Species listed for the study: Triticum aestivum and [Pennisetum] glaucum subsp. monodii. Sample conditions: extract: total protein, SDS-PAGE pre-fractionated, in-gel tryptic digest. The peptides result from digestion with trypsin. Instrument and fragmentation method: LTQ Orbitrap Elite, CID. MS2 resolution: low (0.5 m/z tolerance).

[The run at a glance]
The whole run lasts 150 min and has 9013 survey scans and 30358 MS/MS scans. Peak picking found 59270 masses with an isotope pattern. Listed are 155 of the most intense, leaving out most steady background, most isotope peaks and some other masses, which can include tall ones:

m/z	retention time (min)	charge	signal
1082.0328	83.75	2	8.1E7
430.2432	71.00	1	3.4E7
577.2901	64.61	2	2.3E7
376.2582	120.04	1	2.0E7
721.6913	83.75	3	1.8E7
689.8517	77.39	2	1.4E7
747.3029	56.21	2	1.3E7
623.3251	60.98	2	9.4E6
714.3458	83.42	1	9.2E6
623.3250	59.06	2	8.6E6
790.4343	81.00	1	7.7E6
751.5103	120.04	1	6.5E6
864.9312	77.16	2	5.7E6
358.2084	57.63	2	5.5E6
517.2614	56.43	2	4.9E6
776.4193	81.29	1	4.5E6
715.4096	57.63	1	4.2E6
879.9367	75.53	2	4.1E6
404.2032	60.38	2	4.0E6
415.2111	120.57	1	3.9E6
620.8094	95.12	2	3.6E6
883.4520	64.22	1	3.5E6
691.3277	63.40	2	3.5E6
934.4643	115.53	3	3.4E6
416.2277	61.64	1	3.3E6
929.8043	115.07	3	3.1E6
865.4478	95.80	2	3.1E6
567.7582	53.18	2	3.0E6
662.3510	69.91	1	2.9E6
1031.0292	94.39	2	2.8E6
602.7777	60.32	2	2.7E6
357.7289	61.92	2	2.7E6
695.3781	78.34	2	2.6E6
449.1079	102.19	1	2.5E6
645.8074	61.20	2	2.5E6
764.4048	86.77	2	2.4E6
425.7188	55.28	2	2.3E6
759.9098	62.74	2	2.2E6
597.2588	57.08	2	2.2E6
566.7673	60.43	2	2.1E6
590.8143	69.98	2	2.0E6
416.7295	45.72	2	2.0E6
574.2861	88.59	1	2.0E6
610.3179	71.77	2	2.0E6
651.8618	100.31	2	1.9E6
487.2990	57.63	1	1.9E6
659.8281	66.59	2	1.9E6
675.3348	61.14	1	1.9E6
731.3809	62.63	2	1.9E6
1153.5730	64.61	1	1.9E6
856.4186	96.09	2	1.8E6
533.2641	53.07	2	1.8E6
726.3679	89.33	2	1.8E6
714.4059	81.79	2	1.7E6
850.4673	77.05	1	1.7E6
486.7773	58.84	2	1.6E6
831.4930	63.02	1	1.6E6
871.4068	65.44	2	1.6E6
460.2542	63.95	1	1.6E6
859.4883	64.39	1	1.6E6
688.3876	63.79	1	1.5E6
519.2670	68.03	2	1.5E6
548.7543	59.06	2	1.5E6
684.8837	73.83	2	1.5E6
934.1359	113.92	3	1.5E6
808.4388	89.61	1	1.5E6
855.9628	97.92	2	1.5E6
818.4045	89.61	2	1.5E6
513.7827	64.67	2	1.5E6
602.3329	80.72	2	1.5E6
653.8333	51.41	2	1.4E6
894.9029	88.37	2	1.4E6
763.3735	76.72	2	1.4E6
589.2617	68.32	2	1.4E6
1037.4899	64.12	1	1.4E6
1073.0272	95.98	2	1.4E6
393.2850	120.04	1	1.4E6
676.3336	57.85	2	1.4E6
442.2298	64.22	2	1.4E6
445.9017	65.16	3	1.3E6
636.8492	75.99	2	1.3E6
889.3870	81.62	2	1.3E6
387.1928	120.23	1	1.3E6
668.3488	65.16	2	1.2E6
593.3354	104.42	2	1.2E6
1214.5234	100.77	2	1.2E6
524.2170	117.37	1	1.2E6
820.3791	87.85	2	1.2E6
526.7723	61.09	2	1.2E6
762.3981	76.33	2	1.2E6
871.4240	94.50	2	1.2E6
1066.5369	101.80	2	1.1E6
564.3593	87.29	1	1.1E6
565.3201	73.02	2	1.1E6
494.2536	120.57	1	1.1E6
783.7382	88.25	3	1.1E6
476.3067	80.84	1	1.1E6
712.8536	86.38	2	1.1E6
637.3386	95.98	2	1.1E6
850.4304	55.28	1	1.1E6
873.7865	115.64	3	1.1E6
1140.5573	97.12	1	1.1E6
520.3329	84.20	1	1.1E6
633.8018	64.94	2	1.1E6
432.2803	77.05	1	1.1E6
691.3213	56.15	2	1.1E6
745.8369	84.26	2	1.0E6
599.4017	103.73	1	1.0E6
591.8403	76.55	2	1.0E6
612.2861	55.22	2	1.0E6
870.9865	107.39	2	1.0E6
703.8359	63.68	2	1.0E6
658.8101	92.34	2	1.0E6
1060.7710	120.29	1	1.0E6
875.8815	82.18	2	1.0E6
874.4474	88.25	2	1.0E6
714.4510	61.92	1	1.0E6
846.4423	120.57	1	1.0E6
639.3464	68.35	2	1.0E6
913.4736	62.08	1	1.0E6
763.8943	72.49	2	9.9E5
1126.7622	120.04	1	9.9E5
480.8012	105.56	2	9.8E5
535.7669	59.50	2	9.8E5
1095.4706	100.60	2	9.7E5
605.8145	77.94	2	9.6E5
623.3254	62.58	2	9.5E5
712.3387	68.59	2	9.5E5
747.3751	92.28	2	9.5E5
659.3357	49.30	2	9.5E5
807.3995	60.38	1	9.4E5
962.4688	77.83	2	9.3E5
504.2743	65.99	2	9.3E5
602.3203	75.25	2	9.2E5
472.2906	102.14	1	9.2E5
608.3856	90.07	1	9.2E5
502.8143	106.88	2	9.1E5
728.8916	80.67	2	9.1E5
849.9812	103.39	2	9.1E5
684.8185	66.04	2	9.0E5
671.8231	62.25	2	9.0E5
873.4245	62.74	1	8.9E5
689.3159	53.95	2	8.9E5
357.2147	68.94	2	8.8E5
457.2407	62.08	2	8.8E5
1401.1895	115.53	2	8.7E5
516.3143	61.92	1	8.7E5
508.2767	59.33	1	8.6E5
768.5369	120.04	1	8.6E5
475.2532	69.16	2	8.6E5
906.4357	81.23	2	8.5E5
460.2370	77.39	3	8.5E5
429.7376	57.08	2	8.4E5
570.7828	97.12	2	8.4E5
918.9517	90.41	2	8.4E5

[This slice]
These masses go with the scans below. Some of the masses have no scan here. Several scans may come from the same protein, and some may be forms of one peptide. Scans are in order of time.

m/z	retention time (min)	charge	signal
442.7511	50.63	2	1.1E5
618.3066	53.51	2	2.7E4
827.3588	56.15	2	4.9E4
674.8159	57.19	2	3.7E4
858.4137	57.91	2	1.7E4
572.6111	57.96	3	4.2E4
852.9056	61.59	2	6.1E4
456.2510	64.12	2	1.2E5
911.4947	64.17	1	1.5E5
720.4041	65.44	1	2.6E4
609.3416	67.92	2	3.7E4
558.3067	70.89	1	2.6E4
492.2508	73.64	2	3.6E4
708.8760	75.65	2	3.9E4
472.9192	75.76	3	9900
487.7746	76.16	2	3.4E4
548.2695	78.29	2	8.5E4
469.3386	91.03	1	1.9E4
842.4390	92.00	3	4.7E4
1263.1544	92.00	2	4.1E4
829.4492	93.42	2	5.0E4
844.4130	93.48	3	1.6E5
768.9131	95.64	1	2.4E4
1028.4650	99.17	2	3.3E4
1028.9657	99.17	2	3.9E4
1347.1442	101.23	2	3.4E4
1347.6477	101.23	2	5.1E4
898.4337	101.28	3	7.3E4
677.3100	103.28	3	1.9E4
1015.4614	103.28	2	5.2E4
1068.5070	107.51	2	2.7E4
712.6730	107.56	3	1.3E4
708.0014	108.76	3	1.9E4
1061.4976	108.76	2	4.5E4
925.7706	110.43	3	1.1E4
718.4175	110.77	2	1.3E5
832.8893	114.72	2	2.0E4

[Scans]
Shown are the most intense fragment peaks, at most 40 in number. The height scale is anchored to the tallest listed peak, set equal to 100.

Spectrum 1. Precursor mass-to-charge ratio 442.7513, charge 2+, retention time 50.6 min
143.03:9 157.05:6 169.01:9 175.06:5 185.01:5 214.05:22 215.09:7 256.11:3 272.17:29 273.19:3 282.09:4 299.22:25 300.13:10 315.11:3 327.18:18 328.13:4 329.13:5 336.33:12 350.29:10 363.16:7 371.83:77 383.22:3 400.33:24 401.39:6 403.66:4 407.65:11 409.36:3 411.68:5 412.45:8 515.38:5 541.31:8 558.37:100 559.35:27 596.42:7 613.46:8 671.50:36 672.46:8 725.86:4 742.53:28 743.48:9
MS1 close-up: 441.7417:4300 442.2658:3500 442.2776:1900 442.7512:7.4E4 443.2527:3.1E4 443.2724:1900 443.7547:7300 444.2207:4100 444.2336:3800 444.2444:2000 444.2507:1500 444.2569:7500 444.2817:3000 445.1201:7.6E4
Explained peaks: 143.03 b2+; 157.05 y1-H2O+; 175.06 y1+; 214.05 b3+; 272.17 y2+; 299.22 a4+; 327.18 b4+; 336.33 y5++; 371.83 y6++; 407.65 y7++; 541.31 y4-NH3+; 558.37 y4+; 559.35 y4+ 13C; 596.42 b6-NH3+; 613.46 b6+; 671.50 y5+; 672.46 y5+ 13C; 742.53 y6+; 743.48 y6+ 13C
Suggested sequence: AAALDK(carb)PR
Assignment confidence: doubtful, 35%
Other contenders: none of these (leaning, 65%)
Protein: Germin-like protein (LOC123108521, A0A3B6UBK2, Triticum aestivum), if the peptide is right

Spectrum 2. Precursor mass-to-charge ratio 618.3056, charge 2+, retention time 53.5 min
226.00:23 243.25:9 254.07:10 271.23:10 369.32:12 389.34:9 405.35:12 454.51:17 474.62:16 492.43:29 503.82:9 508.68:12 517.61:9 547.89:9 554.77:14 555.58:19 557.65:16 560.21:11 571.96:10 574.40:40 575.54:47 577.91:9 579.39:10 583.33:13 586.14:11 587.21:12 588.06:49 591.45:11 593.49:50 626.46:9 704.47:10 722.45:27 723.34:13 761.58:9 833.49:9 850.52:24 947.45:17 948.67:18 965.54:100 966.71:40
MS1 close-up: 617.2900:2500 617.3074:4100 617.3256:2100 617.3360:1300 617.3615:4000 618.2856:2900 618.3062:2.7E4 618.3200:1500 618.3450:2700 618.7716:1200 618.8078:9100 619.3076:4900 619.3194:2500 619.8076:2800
Explained peaks: 243.25 a2+; 271.23 b2+; 369.32 b3-NH3+; 405.35 y3+; 492.43 y4+; 593.49 y5+; 626.46 b5-NH3+; 704.47 y6-H2O+; 722.45 y6+; 723.34 y6+ 13C; 833.49 y7-NH3+; 850.52 y7+; 965.54 y8+; 966.71 y8+ 13C
Suggested sequence: K(carb)VDQETSMVR
Assignment confidence: leaning, 75%
Other contenders: (carb)-KVDQETSMVR (doubtful, 15%)
Protein: UBX domain-containing protein (A0A1D5UPJ9, Triticum aestivum)

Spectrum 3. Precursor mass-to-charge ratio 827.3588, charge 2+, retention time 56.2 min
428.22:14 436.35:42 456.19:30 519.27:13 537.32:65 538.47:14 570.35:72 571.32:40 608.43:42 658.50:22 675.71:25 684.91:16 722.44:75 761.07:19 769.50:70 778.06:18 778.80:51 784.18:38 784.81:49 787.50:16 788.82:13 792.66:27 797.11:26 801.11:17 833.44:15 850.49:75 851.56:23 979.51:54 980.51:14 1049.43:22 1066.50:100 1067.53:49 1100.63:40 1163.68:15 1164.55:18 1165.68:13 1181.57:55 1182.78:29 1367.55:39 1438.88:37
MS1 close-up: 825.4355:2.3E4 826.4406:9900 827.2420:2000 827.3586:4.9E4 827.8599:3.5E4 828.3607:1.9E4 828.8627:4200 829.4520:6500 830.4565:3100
Explained peaks: 436.35 y4+; 456.19 b4-NH3+; 519.27 y5-H2O+; 537.32 y5+; 538.47 y5+ 13C; 570.35 b5-H2O+; 608.43 y6+; 722.44 y7+; 833.44 y8-NH3+; 850.49 y8+; 851.56 y8+ 13C; 979.51 y9+; 980.51 y9+ 13C; 1049.43 y10-NH3+; 1066.50 y10+; 1067.53 y10+ 13C; 1164.55 y11-NH3+; 1165.68 y11-NH3+ 13C; 1181.57 y11+; 1367.55 y12+; 1438.88 y13+
Suggested sequence: QSAWDSEQNATSSSR
Assignment confidence: confident, 99%
Protein: UBX domain-containing protein (A0A1D5UPJ9, Triticum aestivum)

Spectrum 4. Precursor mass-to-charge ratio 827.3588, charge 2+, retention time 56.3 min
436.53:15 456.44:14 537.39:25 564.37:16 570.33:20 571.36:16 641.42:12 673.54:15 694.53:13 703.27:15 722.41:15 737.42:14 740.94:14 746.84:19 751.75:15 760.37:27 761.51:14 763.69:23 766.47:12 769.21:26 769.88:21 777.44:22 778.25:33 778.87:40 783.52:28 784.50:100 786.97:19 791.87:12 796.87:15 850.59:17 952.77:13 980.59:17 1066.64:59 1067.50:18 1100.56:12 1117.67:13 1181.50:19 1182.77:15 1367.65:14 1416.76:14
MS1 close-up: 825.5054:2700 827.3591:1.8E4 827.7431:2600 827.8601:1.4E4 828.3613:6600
Same precursor as scan 3 and at about the same time. Recurring here: scan 3's y4+, y5+, y7+, y8+, y10+, y11+ and y12+.
Explained peaks: 436.53 y4+; 456.44 b4-NH3+; 537.39 y5+; 570.33 b5-H2O+; 722.41 y7+; 763.69 y14++; 850.59 y8+; 1066.64 y10+; 1067.50 y10+ 13C; 1100.56 b10-NH3+; 1117.67 b10+; 1181.50 y11+; 1367.65 y12+
Suggested sequence: QSAWDSEQNATSSSR
Assignment confidence: confident, 99%
Protein: UBX domain-containing protein (A0A1D5UPJ9, Triticum aestivum)

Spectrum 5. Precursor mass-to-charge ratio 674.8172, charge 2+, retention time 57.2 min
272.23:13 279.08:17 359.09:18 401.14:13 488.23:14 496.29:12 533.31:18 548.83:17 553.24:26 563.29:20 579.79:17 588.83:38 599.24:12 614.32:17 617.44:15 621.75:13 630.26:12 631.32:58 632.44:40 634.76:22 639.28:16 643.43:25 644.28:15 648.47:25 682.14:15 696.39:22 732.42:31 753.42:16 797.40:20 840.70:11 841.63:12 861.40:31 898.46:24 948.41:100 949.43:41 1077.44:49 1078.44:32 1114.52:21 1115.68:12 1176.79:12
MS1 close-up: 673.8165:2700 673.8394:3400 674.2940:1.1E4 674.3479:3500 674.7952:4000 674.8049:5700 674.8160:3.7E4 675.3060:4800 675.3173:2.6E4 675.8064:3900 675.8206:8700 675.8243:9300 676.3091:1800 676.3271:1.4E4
Explained peaks: 272.23 b3+; 401.14 b4+; 488.23 b5+ or y4+; 579.79 y10-H2O++; 588.83 y10++; 599.24 b6-H2O+; 617.44 y5+; 732.42 y6+; 861.40 y7+; 948.41 y8+; 949.43 y8+ 13C; 1077.44 y9+; 1078.44 y9+ 13C
Suggested sequence: TAVESEDEELAR
Assignment confidence: confident, 99%
Protein: UBX domain-containing protein (A0A1D5UPJ9, Triticum aestivum)

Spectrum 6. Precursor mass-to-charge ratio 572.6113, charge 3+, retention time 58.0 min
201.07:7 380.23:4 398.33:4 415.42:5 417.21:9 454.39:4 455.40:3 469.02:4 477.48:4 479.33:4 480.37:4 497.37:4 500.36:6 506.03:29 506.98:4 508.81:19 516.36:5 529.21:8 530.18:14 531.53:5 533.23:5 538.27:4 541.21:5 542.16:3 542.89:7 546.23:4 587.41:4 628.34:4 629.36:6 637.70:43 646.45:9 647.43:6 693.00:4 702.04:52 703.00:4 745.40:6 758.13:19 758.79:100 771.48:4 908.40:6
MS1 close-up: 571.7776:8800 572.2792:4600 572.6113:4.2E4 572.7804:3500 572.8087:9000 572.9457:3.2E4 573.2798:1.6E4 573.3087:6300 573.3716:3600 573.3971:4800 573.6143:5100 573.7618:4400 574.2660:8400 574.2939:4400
Explained peaks: 201.07 b2+; 480.37 y8++; 506.03 y13+++; 508.81 y9++; 637.70 y11++; 702.04 y12++; 758.79 y13++; 771.48 b14++
Suggested sequence: AELEEQGELDREAAR
Assignment confidence: confident, 98%
Protein: GTD-binding domain-containing protein (LOC123068542, A0A9R1JS77, Triticum aestivum)

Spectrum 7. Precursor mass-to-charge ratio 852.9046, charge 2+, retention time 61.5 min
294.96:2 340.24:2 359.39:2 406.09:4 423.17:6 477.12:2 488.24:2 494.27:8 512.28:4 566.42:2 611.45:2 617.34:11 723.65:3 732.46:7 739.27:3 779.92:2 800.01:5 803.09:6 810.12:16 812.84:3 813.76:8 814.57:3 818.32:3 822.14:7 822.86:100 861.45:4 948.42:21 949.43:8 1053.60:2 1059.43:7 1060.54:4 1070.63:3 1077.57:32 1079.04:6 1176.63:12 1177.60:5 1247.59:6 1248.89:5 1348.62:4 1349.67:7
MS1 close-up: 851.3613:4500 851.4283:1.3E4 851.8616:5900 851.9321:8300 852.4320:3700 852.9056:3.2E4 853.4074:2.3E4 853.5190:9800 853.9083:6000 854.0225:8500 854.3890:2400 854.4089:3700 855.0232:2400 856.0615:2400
Compared with scan 5, the neutral mass is about 356.17 Da heavier. Recurring here: that scan's y5+, y6+, y7+, y8+ and y9+.
Explained peaks: 340.24 b3-NH3+; 359.39 y3+; 488.24 y4+; 512.28 b5-NH3+; 611.45 b6-NH3+; 617.34 y5+; 732.46 y6+; 779.92 y14-H2O++; 861.45 y7+; 948.42 y8+; 949.43 y8+ 13C; 1059.43 y9-H2O+; 1070.63 b10-H2O+; 1077.57 y9+; 1176.63 y10+; 1177.60 y10+ 13C; 1247.59 y11+; 1348.62 y12+
Suggested sequence: QGK(carb)TAVESEDEELAR
Assignment confidence: fairly confident, 85%
Other contenders: none of these (doubtful, 15%)
Protein: UBX domain-containing protein (A0A1D5UPJ9, Triticum aestivum)

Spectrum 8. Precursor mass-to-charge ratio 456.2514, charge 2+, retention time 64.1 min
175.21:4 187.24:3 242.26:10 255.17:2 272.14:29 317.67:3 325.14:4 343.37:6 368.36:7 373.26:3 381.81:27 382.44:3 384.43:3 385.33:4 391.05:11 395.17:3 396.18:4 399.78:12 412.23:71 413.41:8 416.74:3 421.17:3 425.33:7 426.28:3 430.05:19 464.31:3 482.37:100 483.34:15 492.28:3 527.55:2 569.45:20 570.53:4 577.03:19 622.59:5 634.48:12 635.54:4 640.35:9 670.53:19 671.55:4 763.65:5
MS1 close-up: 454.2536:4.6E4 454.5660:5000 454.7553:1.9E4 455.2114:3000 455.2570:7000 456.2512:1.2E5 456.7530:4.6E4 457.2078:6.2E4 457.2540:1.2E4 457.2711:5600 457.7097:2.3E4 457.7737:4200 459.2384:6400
Explained peaks: 175.21 y1+; 242.26 b2+; 255.17 y2-NH3+; 272.14 y2+; 325.14 b3-H2O+; 343.37 b3+; 368.36 y3-NH3+; 385.33 y3+; 391.05 y7-H2O++; 399.78 y7++; 412.23 b4-H2O+; 413.41 b4-H2O+ 13C; 430.05 b4+; 482.37 y4+; 483.34 y4+ 13C; 569.45 y5+; 570.53 y5+ 13C; 640.35 b6+; 670.53 y6+; 671.55 y6+ 13C
Suggested sequence: (ac)-AQTSPIPR
Assignment confidence: confident, 99%
Protein: NADP-dependent oxidoreductase domain-containing protein (CFC21_035479, A0A9R1F651, Triticum aestivum)

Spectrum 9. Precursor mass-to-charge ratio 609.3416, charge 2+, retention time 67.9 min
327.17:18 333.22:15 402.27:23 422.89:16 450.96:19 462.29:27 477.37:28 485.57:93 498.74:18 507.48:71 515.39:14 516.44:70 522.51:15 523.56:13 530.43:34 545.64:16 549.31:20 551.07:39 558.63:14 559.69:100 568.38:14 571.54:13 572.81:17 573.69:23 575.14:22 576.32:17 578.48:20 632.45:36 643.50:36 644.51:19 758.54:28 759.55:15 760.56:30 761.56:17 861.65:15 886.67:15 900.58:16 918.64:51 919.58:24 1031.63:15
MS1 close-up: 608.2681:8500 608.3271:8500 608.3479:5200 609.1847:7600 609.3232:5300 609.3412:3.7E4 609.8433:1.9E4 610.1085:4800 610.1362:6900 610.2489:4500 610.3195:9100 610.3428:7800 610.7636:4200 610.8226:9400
Explained peaks: 333.22 y3+; 462.29 y4+; 516.44 y10++; 568.38 b6-H2O+; 632.45 y6+; 643.50 b7+; 644.51 b7+ 13C; 760.56 y7+; 761.56 y7+ 13C; 861.65 y8+; 900.58 y9-H2O+; 918.64 y9+; 919.58 y9+ 13C; 1031.63 y10+
Suggested sequence: VSLGTQGLEVSK
Assignment confidence: confident, 99%
Protein: NADP-dependent oxidoreductase domain-containing protein (CFC21_035479, A0A9R1F651, Triticum aestivum)

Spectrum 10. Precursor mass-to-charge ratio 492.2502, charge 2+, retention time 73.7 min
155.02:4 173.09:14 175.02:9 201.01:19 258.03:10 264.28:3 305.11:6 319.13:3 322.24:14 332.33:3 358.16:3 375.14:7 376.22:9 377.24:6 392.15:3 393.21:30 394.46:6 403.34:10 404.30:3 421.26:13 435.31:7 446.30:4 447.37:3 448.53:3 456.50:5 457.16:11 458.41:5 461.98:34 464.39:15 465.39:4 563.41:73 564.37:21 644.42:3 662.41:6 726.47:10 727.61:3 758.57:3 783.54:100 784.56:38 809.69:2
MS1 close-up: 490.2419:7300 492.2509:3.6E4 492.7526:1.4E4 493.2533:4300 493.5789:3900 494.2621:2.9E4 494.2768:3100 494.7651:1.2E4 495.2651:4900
Explained peaks: 173.09 a2+; 175.02 y1+; 201.01 b2+; 258.03 b3+; 322.24 y2+; 393.21 a4+; 403.34 b4-H2O+; 404.30 b4-H2O+ 13C; 421.26 b4+; 435.31 y3+; 457.16 y8++; 563.41 y5+; 564.37 y5+ 13C; 644.42 b7-H2O+; 662.41 b7+; 726.47 y6+; 727.61 y6+ 13C; 783.54 y7+; 784.56 y7+ 13C
Suggested sequence: AEGYAGLFR
Assignment confidence: confident, 99%
Protein: Uncharacterized protein (LOC123112197, A0A3B6LNA6, Triticum aestivum)

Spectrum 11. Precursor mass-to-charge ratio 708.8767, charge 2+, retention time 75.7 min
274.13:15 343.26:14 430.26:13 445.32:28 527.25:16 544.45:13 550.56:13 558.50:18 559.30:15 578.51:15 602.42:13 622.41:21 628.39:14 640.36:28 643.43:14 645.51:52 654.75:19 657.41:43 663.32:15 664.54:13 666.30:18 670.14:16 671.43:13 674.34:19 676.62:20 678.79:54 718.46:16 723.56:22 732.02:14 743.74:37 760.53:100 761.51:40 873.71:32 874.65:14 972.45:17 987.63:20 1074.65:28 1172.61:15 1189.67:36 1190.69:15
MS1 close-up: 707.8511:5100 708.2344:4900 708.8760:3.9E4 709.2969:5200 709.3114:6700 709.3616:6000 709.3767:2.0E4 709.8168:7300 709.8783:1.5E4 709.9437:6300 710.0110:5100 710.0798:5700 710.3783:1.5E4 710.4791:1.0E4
Explained peaks: 274.13 y2+; 343.26 b3+; 430.26 b4+; 445.32 y3+; 527.25 b5-NH3+; 544.45 b5+; 558.50 y4+; 628.39 y5-NH3+; 640.36 b6-NH3+; 645.51 y5+; 657.41 b6+; 760.53 y6+; 761.51 y6+ 13C; 873.71 y7+; 874.65 y7+ 13C; 972.45 b9+; 987.63 y8+; 1074.65 y9+; 1189.67 y10+; 1190.69 y10+ 13C
Suggested sequence: NLDSNIDSLK(carb)VR
Assignment confidence: fairly confident, 90%
Protein: NADP-dependent oxidoreductase domain-containing protein (CFC21_035479, A0A9R1F651, Triticum aestivum)

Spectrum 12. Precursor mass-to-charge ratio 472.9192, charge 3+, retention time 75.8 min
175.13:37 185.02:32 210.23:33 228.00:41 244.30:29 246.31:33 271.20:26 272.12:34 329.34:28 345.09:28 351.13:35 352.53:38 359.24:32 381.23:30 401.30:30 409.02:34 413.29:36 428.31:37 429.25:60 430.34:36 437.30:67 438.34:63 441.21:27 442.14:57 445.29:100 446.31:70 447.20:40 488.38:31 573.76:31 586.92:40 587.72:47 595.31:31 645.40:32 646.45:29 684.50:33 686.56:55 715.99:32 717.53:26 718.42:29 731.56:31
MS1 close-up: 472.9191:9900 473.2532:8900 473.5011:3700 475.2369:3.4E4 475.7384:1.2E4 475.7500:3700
Explained peaks: 175.13 y1+; 329.34 b6++; 437.30 y7++; 445.29 y3+; 595.31 y10++; 645.40 y5+
Suggested sequence: NLDSNIDSLK(carb)VR
Assignment confidence: fairly confident, 85%
Other contenders: none of these (doubtful, 15%)
Protein: NADP-dependent oxidoreductase domain-containing protein (CFC21_035479, A0A9R1F651, Triticum aestivum)

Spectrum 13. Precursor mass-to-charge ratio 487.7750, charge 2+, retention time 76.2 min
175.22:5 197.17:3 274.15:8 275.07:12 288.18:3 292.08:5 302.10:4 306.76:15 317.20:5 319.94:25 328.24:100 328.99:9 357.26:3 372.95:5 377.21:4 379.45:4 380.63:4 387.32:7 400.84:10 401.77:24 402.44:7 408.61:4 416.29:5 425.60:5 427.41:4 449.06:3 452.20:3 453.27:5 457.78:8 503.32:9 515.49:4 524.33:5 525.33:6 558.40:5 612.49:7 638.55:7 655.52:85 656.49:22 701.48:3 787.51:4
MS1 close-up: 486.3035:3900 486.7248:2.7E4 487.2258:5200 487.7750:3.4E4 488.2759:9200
Explained peaks: 175.22 y1+; 274.15 y2+; 292.08 a3+; 302.10 b3-H2O+; 328.24 y5++; 387.32 y3+; 400.84 b7++; 401.77 y6++; 558.40 y4+; 655.52 y5+; 656.49 y5+ 13C; 701.48 b6+
Suggested sequence: DGFPK(carb)IVR
Assignment confidence: fairly confident, 90%
Protein: Uncharacterized protein (LOC123112197, A0A3B6LNA6, Triticum aestivum)

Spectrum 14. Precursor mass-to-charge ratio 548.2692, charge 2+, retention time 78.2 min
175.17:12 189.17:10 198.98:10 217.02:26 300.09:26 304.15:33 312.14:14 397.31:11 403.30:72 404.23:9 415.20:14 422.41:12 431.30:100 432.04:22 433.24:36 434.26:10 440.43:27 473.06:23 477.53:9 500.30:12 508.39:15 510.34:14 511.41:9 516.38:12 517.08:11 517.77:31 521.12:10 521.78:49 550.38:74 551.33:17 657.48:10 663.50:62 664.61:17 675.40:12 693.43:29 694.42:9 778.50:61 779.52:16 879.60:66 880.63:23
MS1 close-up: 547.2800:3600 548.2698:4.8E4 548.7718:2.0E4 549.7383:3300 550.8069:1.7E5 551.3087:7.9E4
Explained peaks: 175.17 y1+; 189.17 a2+; 217.02 b2+; 304.15 y2+; 403.30 y3+; 404.23 y3+ 13C; 415.20 b4-H2O+; 433.24 b4+; 434.26 b4+ 13C; 440.43 y7++; 550.38 y4+; 551.33 y4+ 13C; 663.50 y5+; 664.61 y5+ 13C; 675.40 b6-H2O+; 693.43 b6+; 694.42 b6+ 13C; 778.50 y6+; 779.52 y6+ 13C; 879.60 y7+; 880.63 y7+ 13C
Suggested sequence: DTTDLFVER
Assignment confidence: confident, 99%
Protein: Adenine phosphoribosyltransferase 1 (APT1, Q43199, Triticum aestivum)

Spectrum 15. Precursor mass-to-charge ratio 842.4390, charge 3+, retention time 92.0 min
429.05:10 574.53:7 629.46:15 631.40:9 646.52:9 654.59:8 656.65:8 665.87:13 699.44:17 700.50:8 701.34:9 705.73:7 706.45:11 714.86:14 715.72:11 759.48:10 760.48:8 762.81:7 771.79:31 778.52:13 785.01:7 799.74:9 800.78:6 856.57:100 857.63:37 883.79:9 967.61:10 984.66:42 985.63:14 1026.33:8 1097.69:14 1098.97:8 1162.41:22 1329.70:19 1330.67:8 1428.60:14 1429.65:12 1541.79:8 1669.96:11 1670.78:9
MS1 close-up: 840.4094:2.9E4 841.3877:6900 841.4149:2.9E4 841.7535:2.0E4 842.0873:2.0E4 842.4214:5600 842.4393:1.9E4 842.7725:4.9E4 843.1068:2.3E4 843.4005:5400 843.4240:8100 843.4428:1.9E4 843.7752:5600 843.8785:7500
Explained peaks: 429.05 y9++; 574.53 y6+; 656.65 y13++ or b12-H2O++; 699.44 b6+; 700.50 b6+ 13C; 705.73 b13-H2O++; 714.86 b13++; 759.48 y8+; 771.79 b14++; 856.57 y9+; 857.63 y9+ 13C; 967.61 y10-NH3+ or b18-H2O++; 984.66 y10+; 985.63 y10+ 13C; 1026.33 b19++; 1097.69 y11+; 1329.70 b12+; 1330.67 b12+ 13C; 1428.60 b13+; 1429.65 b13+ 13C; 1541.79 b14+; 1669.96 b15+; 1670.78 b15+ 13C
Suggested sequence: QILTGWDANQSDVIQPNAVTGLGK
Assignment confidence: fairly confident, 90%
Protein: Dirigent protein (LOC123166737, A0A3B6TCJ6, Triticum aestivum)

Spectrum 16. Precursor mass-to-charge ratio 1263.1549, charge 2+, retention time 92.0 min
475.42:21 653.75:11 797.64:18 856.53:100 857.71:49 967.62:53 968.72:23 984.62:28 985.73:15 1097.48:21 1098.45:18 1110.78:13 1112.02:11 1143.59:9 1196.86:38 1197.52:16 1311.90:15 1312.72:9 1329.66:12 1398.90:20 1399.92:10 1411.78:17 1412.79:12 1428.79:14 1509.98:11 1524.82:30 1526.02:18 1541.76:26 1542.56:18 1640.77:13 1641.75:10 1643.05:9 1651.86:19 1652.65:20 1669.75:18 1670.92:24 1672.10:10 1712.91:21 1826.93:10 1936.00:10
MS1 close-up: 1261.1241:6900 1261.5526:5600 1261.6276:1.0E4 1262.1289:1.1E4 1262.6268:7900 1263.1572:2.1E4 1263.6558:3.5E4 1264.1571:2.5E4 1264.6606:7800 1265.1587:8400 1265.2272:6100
Same neutral mass as scan 15, at another charge and at about the same time. Recurring here: scan 15's b12+, b13+, b14+, b15+, y9+, y10+ and y11+.
Explained peaks: 475.42 y5+; 797.64 b7-NH3+; 856.53 y9+; 857.71 y9+ 13C; 967.62 y10-NH3+; 968.72 y10-NH3+ 13C; 984.62 y10+; 985.73 y10+ 13C; 1097.48 y11+; 1098.45 y11+ 13C; 1110.78 b10-NH3+; 1196.86 y12+; 1197.52 b11-NH3+; 1311.90 y13+; 1329.66 b12+; 1398.90 y14+; 1399.92 y14+ 13C; 1411.78 b13-NH3+; 1412.79 b13-NH3+ 13C; 1428.79 b13+; 1509.98 y15-NH3+; 1524.82 b14-NH3+; 1541.76 b14+; 1640.77 y16+; 1641.75 y16+ 13C; 1651.86 b15-H2O+; 1669.75 b15+; 1826.93 y18+
Suggested sequence: QILTGWDANQSDVIQPNAVTGLGK
Assignment confidence: fairly confident, 90%
Protein: Dirigent protein (LOC123166737, A0A3B6TCJ6, Triticum aestivum)

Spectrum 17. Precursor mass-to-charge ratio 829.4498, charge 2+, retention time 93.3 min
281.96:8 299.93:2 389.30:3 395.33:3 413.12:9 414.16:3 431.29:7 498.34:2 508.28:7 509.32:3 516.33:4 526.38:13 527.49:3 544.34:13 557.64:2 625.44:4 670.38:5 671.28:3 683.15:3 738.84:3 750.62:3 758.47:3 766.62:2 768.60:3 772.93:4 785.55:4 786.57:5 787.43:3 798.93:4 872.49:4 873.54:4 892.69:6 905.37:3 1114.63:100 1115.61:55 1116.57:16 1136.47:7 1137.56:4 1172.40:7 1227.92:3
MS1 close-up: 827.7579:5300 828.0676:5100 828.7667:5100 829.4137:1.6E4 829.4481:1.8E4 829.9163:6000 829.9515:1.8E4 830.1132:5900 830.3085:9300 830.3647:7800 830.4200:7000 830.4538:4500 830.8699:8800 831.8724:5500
Explained peaks: 389.30 y3+; 413.12 b4-H2O+; 414.16 b4-H2O+ 13C; 431.29 b4+; 516.33 a5+; 526.38 b5-H2O+; 527.49 b5-H2O+ 13C; 544.34 b5+; 758.47 y7-NH3+; 772.93 y14++; 1114.63 y10+; 1115.61 y10+ 13C
Suggested sequence: IDTTIPIEDTIGELK
Assignment confidence: fairly confident, 85%
Other contenders: none of these (doubtful, 15%)
Protein: NADP-dependent oxidoreductase domain-containing protein (CFC21_035479, A0A9R1F651, Triticum aestivum)

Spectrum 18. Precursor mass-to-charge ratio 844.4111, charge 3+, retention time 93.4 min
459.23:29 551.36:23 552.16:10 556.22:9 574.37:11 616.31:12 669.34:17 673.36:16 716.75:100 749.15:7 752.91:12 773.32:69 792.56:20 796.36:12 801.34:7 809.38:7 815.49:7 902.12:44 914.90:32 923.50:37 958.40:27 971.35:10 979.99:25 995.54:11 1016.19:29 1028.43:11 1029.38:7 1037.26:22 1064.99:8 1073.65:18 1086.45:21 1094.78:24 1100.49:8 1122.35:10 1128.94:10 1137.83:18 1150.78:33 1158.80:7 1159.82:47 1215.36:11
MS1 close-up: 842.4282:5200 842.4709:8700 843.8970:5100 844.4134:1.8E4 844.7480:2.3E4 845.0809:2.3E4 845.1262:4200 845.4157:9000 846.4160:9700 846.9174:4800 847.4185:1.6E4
Explained peaks: 459.23 y5+ or b4+; 556.22 b5-H2O+ or y6-H2O+; 574.37 y6+ or b5+; 616.31 y11++; 669.34 b6-H2O+; 716.75 y13++; 773.32 y14++ or y20+++; 815.49 y8-NH3+; 914.90 b15++; 1037.26 y18++ or b17++; 1094.78 y19++; 1100.49 b9+; 1122.35 b19++; 1150.78 b20++
Suggested sequence: LTEDDLK(carb)EISNEIREEDVAGGR
Assignment confidence: leaning, 80%
Other contenders: none of these (doubtful, 20%)
Protein: NADP-dependent oxidoreductase domain-containing protein (CFC21_035479, A0A9R1F651, Triticum aestivum), if the peptide is right

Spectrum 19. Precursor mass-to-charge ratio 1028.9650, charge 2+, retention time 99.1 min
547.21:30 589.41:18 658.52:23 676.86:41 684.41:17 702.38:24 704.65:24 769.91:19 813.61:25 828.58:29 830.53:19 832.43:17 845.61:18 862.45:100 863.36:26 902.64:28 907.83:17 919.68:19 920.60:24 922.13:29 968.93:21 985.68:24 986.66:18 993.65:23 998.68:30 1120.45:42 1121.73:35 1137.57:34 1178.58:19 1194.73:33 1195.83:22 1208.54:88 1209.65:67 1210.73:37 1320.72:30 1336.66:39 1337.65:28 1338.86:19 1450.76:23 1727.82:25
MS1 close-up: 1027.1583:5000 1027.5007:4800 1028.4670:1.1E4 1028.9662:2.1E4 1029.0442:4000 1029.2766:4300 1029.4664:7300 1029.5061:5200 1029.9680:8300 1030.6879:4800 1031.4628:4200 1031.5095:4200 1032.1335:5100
Explained peaks: 547.21 y4+; 589.41 b5-H2O+; 702.38 b6-H2O+; 830.53 b7-H2O+; 862.45 y6+; 863.36 y6+ 13C; 1137.57 y8+; 1194.73 b10+; 1195.83 b10+ 13C; 1208.54 y9+; 1209.65 y9+ 13C; 1336.66 y10+; 1337.65 y10+ 13C; 1727.82 y13+
Suggested sequence: NTIDYLQAQFWENNHY with an M+1 precursor
Assignment confidence: fairly confident, 90%
Protein: a variant or close relative of Germin-like protein (LOC123108521, A0A3B6UBK2, Triticum aestivum)

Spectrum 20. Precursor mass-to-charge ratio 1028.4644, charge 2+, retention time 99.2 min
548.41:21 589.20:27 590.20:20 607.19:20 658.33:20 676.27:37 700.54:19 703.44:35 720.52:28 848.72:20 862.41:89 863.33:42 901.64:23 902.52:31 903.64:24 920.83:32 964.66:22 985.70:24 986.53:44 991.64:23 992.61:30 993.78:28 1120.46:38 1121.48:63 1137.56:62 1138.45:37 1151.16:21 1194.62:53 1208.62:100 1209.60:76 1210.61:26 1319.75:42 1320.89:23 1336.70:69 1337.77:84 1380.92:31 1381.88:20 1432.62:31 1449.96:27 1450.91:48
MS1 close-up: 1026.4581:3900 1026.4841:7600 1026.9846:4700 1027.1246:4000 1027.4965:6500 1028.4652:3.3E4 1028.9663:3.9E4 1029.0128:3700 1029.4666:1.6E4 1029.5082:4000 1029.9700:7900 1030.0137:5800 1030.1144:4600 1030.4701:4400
Explained peaks: 589.20 b5-H2O+; 607.19 b5+; 658.33 y5-H2O+; 676.27 y5+; 703.44 b6-NH3+; 720.52 b6+; 848.72 b7+; 862.41 y6+; 863.33 y6+ 13C; 901.64 b8-H2O+; 991.64 y7-H2O+; 992.61 y7-NH3+; 1137.56 y8+; 1138.45 y8+ 13C; 1194.62 b10+; 1208.62 y9+; 1209.60 y9+ 13C; 1336.70 y10+; 1380.92 b11+; 1381.88 b11+ 13C; 1449.96 y11+
Suggested sequence: NTIDYLQAQFWENNHY
Assignment confidence: fairly confident, 90%
Protein: a variant or close relative of Germin-like protein (LOC123108521, A0A3B6UBK2, Triticum aestivum)

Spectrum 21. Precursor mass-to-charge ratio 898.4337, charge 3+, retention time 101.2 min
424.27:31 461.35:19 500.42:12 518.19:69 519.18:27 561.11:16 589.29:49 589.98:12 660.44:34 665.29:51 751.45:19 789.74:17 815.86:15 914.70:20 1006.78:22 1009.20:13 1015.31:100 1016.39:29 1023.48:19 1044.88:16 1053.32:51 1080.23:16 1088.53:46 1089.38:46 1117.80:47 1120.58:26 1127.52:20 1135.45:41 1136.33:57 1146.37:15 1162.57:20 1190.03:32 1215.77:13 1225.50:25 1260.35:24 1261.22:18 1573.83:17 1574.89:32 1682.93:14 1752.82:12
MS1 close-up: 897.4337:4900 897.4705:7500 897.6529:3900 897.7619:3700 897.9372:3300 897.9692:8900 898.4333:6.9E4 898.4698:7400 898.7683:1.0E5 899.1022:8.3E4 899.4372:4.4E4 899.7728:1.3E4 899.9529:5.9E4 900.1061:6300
Explained peaks: 424.27 b3+; 461.35 y5+; 518.19 y6+; 519.18 y6+ 13C; 561.11 y12++; 589.29 y7+; 660.44 y8+; 665.29 b6+; 1015.31 y21++; 1023.48 y11+; 1053.32 b20++; 1088.53 b21++; 1120.58 y12+; 1135.45 y24++; 1162.57 b11+; 1215.77 b25-H2O++; 1260.35 b26++; 1573.83 b15+
Suggested sequence: FLYPGSPGLDDPLSNPFSEAAGGSAAR
Assignment confidence: fairly confident, 90%
Protein: Alpha/beta hydrolase fold-3 domain-containing protein (CFC21_096730, A0A9R1MYW8, Triticum aestivum)

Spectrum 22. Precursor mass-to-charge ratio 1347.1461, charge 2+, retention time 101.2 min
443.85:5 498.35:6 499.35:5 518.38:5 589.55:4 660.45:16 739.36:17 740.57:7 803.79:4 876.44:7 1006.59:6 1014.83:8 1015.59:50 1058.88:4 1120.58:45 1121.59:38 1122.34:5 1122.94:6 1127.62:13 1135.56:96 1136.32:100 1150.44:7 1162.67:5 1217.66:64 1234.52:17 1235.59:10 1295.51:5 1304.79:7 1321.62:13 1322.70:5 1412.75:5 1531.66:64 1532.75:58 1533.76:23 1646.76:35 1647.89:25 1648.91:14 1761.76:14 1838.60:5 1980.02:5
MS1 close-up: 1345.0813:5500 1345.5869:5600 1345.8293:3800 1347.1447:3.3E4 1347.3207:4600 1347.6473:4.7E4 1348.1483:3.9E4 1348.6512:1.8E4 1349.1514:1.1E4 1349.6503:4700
The same neutral mass as scan 21, in a different charge state and at about the same time. Recurring here: scan 21's b11+, y6+, y8+, y12+, y21++ and y24++.
Explained peaks: 518.38 y6+; 660.45 y8+; 876.44 y10+; 1014.83 y21++; 1120.58 y12+; 1121.59 y12+ 13C; 1135.56 y24++; 1162.67 b11+; 1234.52 y13+; 1235.59 y13+ 13C; 1321.62 y14+; 1322.70 y14+ 13C; 1531.66 y16+; 1532.75 y16+ 13C; 1646.76 y17+; 1647.89 y17+ 13C; 1761.76 y18+
Suggested sequence: FLYPGSPGLDDPLSNPFSEAAGGSAAR
Assignment confidence: confident, 99%
Protein: Alpha/beta hydrolase fold-3 domain-containing protein (CFC21_096730, A0A9R1MYW8, Triticum aestivum)

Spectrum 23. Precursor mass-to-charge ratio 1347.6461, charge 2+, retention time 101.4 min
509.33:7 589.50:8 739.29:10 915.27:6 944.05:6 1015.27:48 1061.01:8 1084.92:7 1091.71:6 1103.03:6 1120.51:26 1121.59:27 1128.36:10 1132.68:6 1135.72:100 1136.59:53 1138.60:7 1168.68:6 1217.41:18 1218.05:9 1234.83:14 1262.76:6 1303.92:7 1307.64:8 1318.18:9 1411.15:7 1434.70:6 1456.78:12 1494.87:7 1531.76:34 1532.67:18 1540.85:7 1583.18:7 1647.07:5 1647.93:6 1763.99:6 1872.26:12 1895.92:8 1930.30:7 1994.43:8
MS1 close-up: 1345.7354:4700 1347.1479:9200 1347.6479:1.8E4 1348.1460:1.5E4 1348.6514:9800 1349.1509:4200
Explained peaks: 589.50 y7+; 1015.27 y21++; 1120.51 y12+; 1135.72 y24++; 1217.41 y25++; 1234.83 y13+; 1434.70 y15+; 1531.76 y16+; 1532.67 y16+ 13C; 1647.07 y17+; 1647.93 y17+ 13C
Suggested sequence: FLYPGSPGLDDPLSNPFSEAAGGSAAR with an M+1 precursor
Assignment confidence: fairly confident, 90%
Protein: Alpha/beta hydrolase fold-3 domain-containing protein (CFC21_096730, A0A9R1MYW8, Triticum aestivum)

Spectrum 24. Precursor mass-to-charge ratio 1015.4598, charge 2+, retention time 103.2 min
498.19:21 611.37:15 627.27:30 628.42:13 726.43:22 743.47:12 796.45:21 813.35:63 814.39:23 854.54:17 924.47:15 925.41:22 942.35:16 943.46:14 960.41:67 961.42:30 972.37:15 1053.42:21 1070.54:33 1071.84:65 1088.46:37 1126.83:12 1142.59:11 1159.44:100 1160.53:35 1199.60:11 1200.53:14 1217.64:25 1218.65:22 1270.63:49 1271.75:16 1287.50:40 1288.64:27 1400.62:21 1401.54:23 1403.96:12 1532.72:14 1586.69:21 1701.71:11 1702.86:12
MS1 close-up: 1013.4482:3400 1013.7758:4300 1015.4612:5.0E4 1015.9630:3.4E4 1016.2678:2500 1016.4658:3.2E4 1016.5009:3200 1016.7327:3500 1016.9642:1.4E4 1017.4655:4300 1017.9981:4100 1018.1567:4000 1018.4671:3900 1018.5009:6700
Explained peaks: 498.19 y4+; 627.27 y5+; 628.42 y5+ 13C; 726.43 b6-NH3+; 743.47 b6+; 813.35 y6+; 814.39 y6+ 13C; 854.54 b7-NH3+; 924.47 b8-H2O+; 925.41 b8-NH3+; 942.35 y7-H2O+ or b8+; 960.41 y7+; 961.42 y7+ 13C; 1053.42 b9-NH3+; 1070.54 b9+; 1088.46 y8+; 1159.44 y9+; 1160.53 y9+ 13C; 1199.60 b10-H2O+; 1200.53 b10-NH3+; 1217.64 b10+; 1218.65 b10+ 13C; 1287.50 y10+; 1288.64 y10+ 13C; 1400.62 y11+; 1401.54 y11+ 13C; 1532.72 b12+; 1586.69 y12+; 1701.71 y13+; 1702.86 y13+ 13C
Suggested sequence: NTIDWLQAQFWENNHN
Assignment confidence: confident, 99%
Protein: Germin-like protein (LOC123108521, A0A3B6UBK2, Triticum aestivum)

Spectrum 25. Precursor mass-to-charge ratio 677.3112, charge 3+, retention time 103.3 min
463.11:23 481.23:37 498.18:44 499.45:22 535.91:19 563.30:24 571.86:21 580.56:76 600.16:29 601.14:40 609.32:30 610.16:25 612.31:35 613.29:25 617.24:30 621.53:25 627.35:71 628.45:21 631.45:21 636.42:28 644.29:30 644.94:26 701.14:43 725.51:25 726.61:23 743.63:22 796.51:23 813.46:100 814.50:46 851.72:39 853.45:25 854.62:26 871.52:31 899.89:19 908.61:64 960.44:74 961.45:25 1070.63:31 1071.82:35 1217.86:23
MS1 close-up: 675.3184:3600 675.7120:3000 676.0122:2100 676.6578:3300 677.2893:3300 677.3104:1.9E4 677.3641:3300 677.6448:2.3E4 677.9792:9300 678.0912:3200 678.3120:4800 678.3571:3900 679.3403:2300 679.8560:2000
Same neutral mass as scan 24, at another charge and at about the same time. Shared peaks include that scan's b9+, y4+, y5+, y6+ and y7+.
Explained peaks: 498.18 y4+; 535.91 b9++ or y8-H2O++; 580.56 y9++; 609.32 y5-H2O+ or b10++; 612.31 b5-H2O+; 627.35 y5+; 628.45 y5+ 13C; 644.29 y10++; 701.14 y11++; 725.51 b6-H2O+; 813.46 y6+; 814.50 y6+ 13C; 851.72 y13++; 853.45 b7-H2O+; 871.52 b7+; 960.44 y7+; 961.45 y7+ 13C; 1070.63 b9+
Suggested sequence: NTIDWLQAQFWENNHN
Assignment confidence: confident, 99%
Protein: Germin-like protein (LOC123108521, A0A3B6UBK2, Triticum aestivum)

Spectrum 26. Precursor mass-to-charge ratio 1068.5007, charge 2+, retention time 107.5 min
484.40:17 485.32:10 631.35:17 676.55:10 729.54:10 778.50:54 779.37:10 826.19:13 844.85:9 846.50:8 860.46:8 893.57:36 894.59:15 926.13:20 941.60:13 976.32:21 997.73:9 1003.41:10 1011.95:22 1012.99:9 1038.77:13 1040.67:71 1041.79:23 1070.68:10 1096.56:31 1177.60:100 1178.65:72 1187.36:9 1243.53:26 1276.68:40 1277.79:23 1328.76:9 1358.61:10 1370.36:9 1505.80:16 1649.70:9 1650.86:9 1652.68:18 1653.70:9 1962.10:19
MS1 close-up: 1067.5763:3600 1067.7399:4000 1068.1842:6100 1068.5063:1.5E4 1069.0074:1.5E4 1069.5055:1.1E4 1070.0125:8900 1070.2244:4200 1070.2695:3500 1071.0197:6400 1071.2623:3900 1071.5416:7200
Explained peaks: 484.40 y4+; 631.35 y5+; 778.50 y6+; 779.37 y6+ 13C; 860.46 b9+; 893.57 y7+; 894.59 y7+ 13C; 926.13 y16++; 941.60 b10-H2O+; 1011.95 y18++; 1040.67 y8+; 1041.79 y8+ 13C; 1096.56 b11+; 1177.60 y9+; 1178.65 y9+ 13C; 1243.53 b12+; 1276.68 y10+; 1277.79 y10+ 13C; 1358.61 b13+; 1505.80 b14+; 1649.70 y13+; 1650.86 y13+ 13C; 1652.68 b15+; 1653.70 b15+ 13C; 1962.10 b18+
Suggested sequence: (ac)-AATGGSDEEVHFDFFPLVR
Assignment confidence: confident, 99%
Protein: a variant or close relative of Alpha/beta hydrolase fold-3 domain-containing protein (CFC21_096730, A0A9R1MYW8, Triticum aestivum)

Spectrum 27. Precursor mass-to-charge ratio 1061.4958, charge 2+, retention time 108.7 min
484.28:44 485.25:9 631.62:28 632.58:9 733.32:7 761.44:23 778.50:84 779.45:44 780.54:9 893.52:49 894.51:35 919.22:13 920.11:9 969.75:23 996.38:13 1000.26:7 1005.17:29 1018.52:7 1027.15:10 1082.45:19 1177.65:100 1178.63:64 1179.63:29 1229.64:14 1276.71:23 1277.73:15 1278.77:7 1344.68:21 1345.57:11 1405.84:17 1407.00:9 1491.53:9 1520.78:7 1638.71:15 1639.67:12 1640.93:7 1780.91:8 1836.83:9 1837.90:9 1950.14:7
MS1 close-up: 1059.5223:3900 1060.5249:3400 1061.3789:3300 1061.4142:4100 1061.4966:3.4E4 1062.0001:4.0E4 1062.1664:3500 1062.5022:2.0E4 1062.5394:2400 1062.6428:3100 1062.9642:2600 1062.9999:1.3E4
Explained peaks: 484.28 y4+; 485.25 y4+ 13C; 631.62 y5+; 632.58 y5+ 13C; 778.50 y6+; 779.45 y6+ 13C; 893.52 y7+; 894.51 y7+ 13C; 919.22 y16++; 969.75 y17++; 1005.17 y18++; 1082.45 b11+; 1177.65 y9+; 1178.63 y9+ 13C; 1229.64 b12+; 1276.71 y10+; 1277.73 y10+ 13C; 1344.68 b13+; 1345.57 b13+ 13C; 1405.84 y11+; 1407.00 y11+ 13C; 1491.53 b14+; 1520.78 y12+; 1638.71 b15+; 1639.67 b15+ 13C; 1836.83 y16+; 1837.90 y16+ 13C
Suggested sequence: (ac)-AATGGSDDEVHFDFFPLVR
Assignment confidence: confident, 99%
Protein: Alpha/beta hydrolase fold-3 domain-containing protein (CFC21_096730, A0A9R1MYW8, Triticum aestivum)

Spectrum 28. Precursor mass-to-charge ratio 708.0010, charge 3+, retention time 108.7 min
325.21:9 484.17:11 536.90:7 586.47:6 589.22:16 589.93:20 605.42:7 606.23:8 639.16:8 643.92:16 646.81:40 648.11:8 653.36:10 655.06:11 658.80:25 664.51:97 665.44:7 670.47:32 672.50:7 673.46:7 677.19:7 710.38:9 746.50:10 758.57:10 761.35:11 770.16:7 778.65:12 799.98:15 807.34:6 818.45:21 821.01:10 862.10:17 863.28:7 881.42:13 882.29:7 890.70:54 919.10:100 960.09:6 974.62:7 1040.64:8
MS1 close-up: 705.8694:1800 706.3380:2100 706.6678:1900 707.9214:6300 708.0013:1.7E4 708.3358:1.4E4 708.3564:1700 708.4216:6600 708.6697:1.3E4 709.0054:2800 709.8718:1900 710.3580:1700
The same neutral mass as scan 27, at another charge and at about the same time. The peaks in common include scan 27's y4+, y6+ and y16++.
Explained peaks: 325.21 b4-H2O+; 484.17 y4+; 589.22 y9++; 639.16 y10++; 646.81 y17+++; 670.47 y18+++; 746.50 b14++; 761.35 y12++ or y6-NH3+; 778.65 y6+; 818.45 y13++; 862.10 y14++; 890.70 y15++; 919.10 y16++; 974.62 b18++; 1040.64 y8+
Suggested sequence: (ac)-AATGGSDDEVHFDFFPLVR
Assignment confidence: confident, 99%
Protein: Alpha/beta hydrolase fold-3 domain-containing protein (CFC21_096730, A0A9R1MYW8, Triticum aestivum)

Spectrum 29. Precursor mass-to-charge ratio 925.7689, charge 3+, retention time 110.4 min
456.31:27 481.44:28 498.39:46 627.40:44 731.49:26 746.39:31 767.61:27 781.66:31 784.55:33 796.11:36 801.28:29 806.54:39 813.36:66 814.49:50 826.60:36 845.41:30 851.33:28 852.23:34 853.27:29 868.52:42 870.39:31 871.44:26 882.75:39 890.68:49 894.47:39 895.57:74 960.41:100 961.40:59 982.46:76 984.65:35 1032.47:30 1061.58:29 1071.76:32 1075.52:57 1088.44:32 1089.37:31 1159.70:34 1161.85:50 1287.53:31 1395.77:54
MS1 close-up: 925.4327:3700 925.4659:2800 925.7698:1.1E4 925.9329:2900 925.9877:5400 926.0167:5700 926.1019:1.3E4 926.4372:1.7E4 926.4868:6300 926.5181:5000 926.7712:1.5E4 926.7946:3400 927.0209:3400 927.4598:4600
Explained peaks: 481.44 b8++; 498.39 y4+; 627.40 y5+; 746.39 b6+; 813.36 y6+; 851.33 y13++; 960.41 y7+; 961.40 y7+ 13C; 982.46 b16++; 1075.52 b17++; 1088.44 y8+; 1159.70 y9+; 1287.53 y10+
Suggested sequence: (carb)-AFQVEKNTIDWLQAQFWENNHN
Assignment confidence: doubtful, 20%
Other contenders: AFQVEK(carb)NTIDWLQAQFWENNHN (doubtful, 15%); none of these (leaning, 65%)
Protein: Germin-like protein (LOC123108521, A0A3B6UBK2, Triticum aestivum), if the peptide is right

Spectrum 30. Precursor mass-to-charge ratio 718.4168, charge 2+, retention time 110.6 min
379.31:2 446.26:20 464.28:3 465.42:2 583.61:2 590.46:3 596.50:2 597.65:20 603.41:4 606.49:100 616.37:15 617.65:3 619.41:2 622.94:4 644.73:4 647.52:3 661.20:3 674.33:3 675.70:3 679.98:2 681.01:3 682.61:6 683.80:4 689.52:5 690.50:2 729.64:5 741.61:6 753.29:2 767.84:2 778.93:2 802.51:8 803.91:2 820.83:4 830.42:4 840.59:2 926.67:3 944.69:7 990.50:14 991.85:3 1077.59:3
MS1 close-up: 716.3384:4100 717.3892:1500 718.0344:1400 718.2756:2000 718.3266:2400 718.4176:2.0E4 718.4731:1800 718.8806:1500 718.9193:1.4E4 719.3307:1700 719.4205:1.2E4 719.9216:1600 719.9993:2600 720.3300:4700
Explained peaks: 379.31 b4+; 446.26 y4+; 597.65 y12-H2O++; 606.49 b6+ or y12++; 616.37 y6+; 689.52 b7-H2O+; 729.64 y7+; 802.51 b8-H2O+; 830.42 y8+; 926.67 y9-H2O+; 944.69 y9+; 990.50 b10+; 1077.59 b11+
Suggested sequence: (pyro)-QLPGLNTLGISLAR
Assignment confidence: tentative, 45%
Other contenders: (pyro)-QIPGLNTLGISIAR (tentative, 45%)
Protein: Germin-like protein (LOC123108521, A0A3B6UBK2, Triticum aestivum)

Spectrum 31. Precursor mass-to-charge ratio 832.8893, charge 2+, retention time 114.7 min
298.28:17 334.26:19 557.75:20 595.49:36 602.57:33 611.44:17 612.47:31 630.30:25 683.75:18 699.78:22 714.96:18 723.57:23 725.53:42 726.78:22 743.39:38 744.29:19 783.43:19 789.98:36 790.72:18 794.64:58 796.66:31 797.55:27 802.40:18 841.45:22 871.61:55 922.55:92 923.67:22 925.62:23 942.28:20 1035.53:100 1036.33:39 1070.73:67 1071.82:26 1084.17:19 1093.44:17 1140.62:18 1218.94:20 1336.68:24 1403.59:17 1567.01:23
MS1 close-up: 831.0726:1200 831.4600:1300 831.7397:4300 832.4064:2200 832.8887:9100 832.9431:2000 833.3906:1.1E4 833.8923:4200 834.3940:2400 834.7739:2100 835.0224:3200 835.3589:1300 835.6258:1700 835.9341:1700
Compared with scan 24, this peptide measures about 365.14 Da lighter. Shared peaks include scan 24's b6+ and b9+. Moved by the same mass: that scan's y7+ to 595.49 (y4+ here), y8+ to 723.57 (y5+ here), y9+ to 794.64 (y6+ here), y10+ to 922.55 (y7+ here), y11+ to 1035.53 (y8+ here).
Explained peaks: 595.49 y4+; 612.47 b5-H2O+; 630.30 b5+; 723.57 y5+; 725.53 b6-H2O+; 743.39 b6+; 744.29 b6+ 13C; 794.64 y6+; 871.61 b7+; 922.55 y7+; 923.67 y7+ 13C; 925.62 b8-NH3+; 1035.53 y8+; 1070.73 b9+; 1071.82 b9+ 13C; 1336.68 y10+; 1403.59 b11+
Suggested sequence: NTIDWLQAQFWEN
Assignment confidence: confident, 99%
Protein: Germin-like protein (LOC123108521, A0A3B6UBK2, Triticum aestivum)

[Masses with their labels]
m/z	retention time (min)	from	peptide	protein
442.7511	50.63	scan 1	AAALDK(carb)PR (only a guess)	Germin-like protein (A0A3B6UBK2), if the peptide is right
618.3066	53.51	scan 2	K(carb)VDQETSMVR (site uncertain)	UBX domain-containing protein (A0A1D5UPJ9)
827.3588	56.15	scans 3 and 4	QSAWDSEQNATSSSR	UBX domain-containing protein (A0A1D5UPJ9)
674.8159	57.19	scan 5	TAVESEDEELAR	UBX domain-containing protein (A0A1D5UPJ9)
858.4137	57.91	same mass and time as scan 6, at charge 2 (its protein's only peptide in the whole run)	AELEEQGELDREAAR	GTD-binding domain-containing protein (A0A9R1JS77) (rests on one peptide)
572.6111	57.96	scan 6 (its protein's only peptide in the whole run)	AELEEQGELDREAAR	GTD-binding domain-containing protein (A0A9R1JS77) (rests on one peptide)
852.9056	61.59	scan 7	QGK(carb)TAVESEDEELAR	UBX domain-containing protein (A0A1D5UPJ9)
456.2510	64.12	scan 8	(ac)-AQTSPIPR	NADP-dependent oxidoreductase domain-containing protein (A0A9R1F651)
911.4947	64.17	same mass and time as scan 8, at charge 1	(ac)-AQTSPIPR	NADP-dependent oxidoreductase domain-containing protein (A0A9R1F651)
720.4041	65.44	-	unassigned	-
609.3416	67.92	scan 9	VSLGTQGLEVSK	NADP-dependent oxidoreductase domain-containing protein (A0A9R1F651)
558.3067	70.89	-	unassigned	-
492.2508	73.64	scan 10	AEGYAGLFR	Uncharacterized protein (A0A3B6LNA6)
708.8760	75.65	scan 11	NLDSNIDSLK(carb)VR	NADP-dependent oxidoreductase domain-containing protein (A0A9R1F651)
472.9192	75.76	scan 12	NLDSNIDSLK(carb)VR	NADP-dependent oxidoreductase domain-containing protein (A0A9R1F651)
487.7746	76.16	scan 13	DGFPK(carb)IVR	Uncharacterized protein (A0A3B6LNA6)
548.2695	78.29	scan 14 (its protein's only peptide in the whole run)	DTTDLFVER	APT1 (rests on one peptide)
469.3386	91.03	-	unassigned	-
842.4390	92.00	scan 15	QILTGWDANQSDVIQPNAVTGLGK	Dirigent protein (A0A3B6TCJ6)
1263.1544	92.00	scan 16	QILTGWDANQSDVIQPNAVTGLGK	Dirigent protein (A0A3B6TCJ6)
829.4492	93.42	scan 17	IDTTIPIEDTIGELK	NADP-dependent oxidoreductase domain-containing protein (A0A9R1F651)
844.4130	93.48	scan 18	LTEDDLK(carb)EISNEIREEDVAGGR (uncertain)	NADP-dependent oxidoreductase domain-containing protein (A0A9R1F651), if the peptide is right
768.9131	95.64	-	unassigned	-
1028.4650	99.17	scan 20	NTIDYLQAQFWENNHY	a variant or close relative of Germin-like protein (A0A3B6UBK2)
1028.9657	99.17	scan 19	NTIDYLQAQFWENNHY with an M+1 precursor	a variant or close relative of Germin-like protein (A0A3B6UBK2)
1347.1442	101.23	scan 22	FLYPGSPGLDDPLSNPFSEAAGGSAAR	Alpha/beta hydrolase fold-3 domain-containing protein (A0A9R1MYW8)
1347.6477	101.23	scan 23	FLYPGSPGLDDPLSNPFSEAAGGSAAR with an M+1 precursor	Alpha/beta hydrolase fold-3 domain-containing protein (A0A9R1MYW8)
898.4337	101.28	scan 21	FLYPGSPGLDDPLSNPFSEAAGGSAAR	Alpha/beta hydrolase fold-3 domain-containing protein (A0A9R1MYW8)
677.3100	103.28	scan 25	NTIDWLQAQFWENNHN	Germin-like protein (A0A3B6UBK2)
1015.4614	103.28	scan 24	NTIDWLQAQFWENNHN	Germin-like protein (A0A3B6UBK2)
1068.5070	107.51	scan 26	(ac)-AATGGSDEEVHFDFFPLVR	a variant or close relative of Alpha/beta hydrolase fold-3 domain-containing protein (A0A9R1MYW8)
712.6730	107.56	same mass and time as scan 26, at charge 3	(ac)-AATGGSDEEVHFDFFPLVR	a variant or close relative of Alpha/beta hydrolase fold-3 domain-containing protein (A0A9R1MYW8)
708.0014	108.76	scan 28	(ac)-AATGGSDDEVHFDFFPLVR	Alpha/beta hydrolase fold-3 domain-containing protein (A0A9R1MYW8)
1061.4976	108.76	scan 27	(ac)-AATGGSDDEVHFDFFPLVR	Alpha/beta hydrolase fold-3 domain-containing protein (A0A9R1MYW8)
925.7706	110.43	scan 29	(carb)-AFQVEKNTIDWLQAQFWENNHN (only a guess)	Germin-like protein (A0A3B6UBK2), if the peptide is right
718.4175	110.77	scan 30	(pyro)-QLPGLNTLGISLAR (I or L uncertain)	Germin-like protein (A0A3B6UBK2)
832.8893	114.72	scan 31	NTIDWLQAQFWEN	Germin-like protein (A0A3B6UBK2)

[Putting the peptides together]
- Scans 2, 3, 4, 5 and 7: 4 peptides of UBX domain-containing protein (A0A1D5UPJ9, Triticum aestivum). These scans cover residues 145-159 and 301-325 of its 456 residues.
- Scans 8, 9, 11, 12 and 17: 4 peptides of NADP-dependent oxidoreductase domain-containing protein (CFC21_035479, A0A9R1F651, Triticum aestivum). These scans cover residues 2-21, 133-147 and 290-301 of its 341 residues. Scan 18 may belong here too.
- Scans 10 and 13: 2 peptides of Uncharacterized protein (LOC123112197, A0A3B6LNA6, Triticum aestivum). These scans cover residues 190-206 of its 346 residues.
- Scans 19, 20, 24, 25, 30 and 31: 4 peptides of Germin-like protein (LOC123108521, A0A3B6UBK2, Triticum aestivum) or of its close relatives. Scans 1 and 29 may belong here too.
- Scans 21, 22, 23, 26, 27 and 28: 3 peptides of Alpha/beta hydrolase fold-3 domain-containing protein (CFC21_096730, A0A9R1MYW8, Triticum aestivum) or of its close relatives.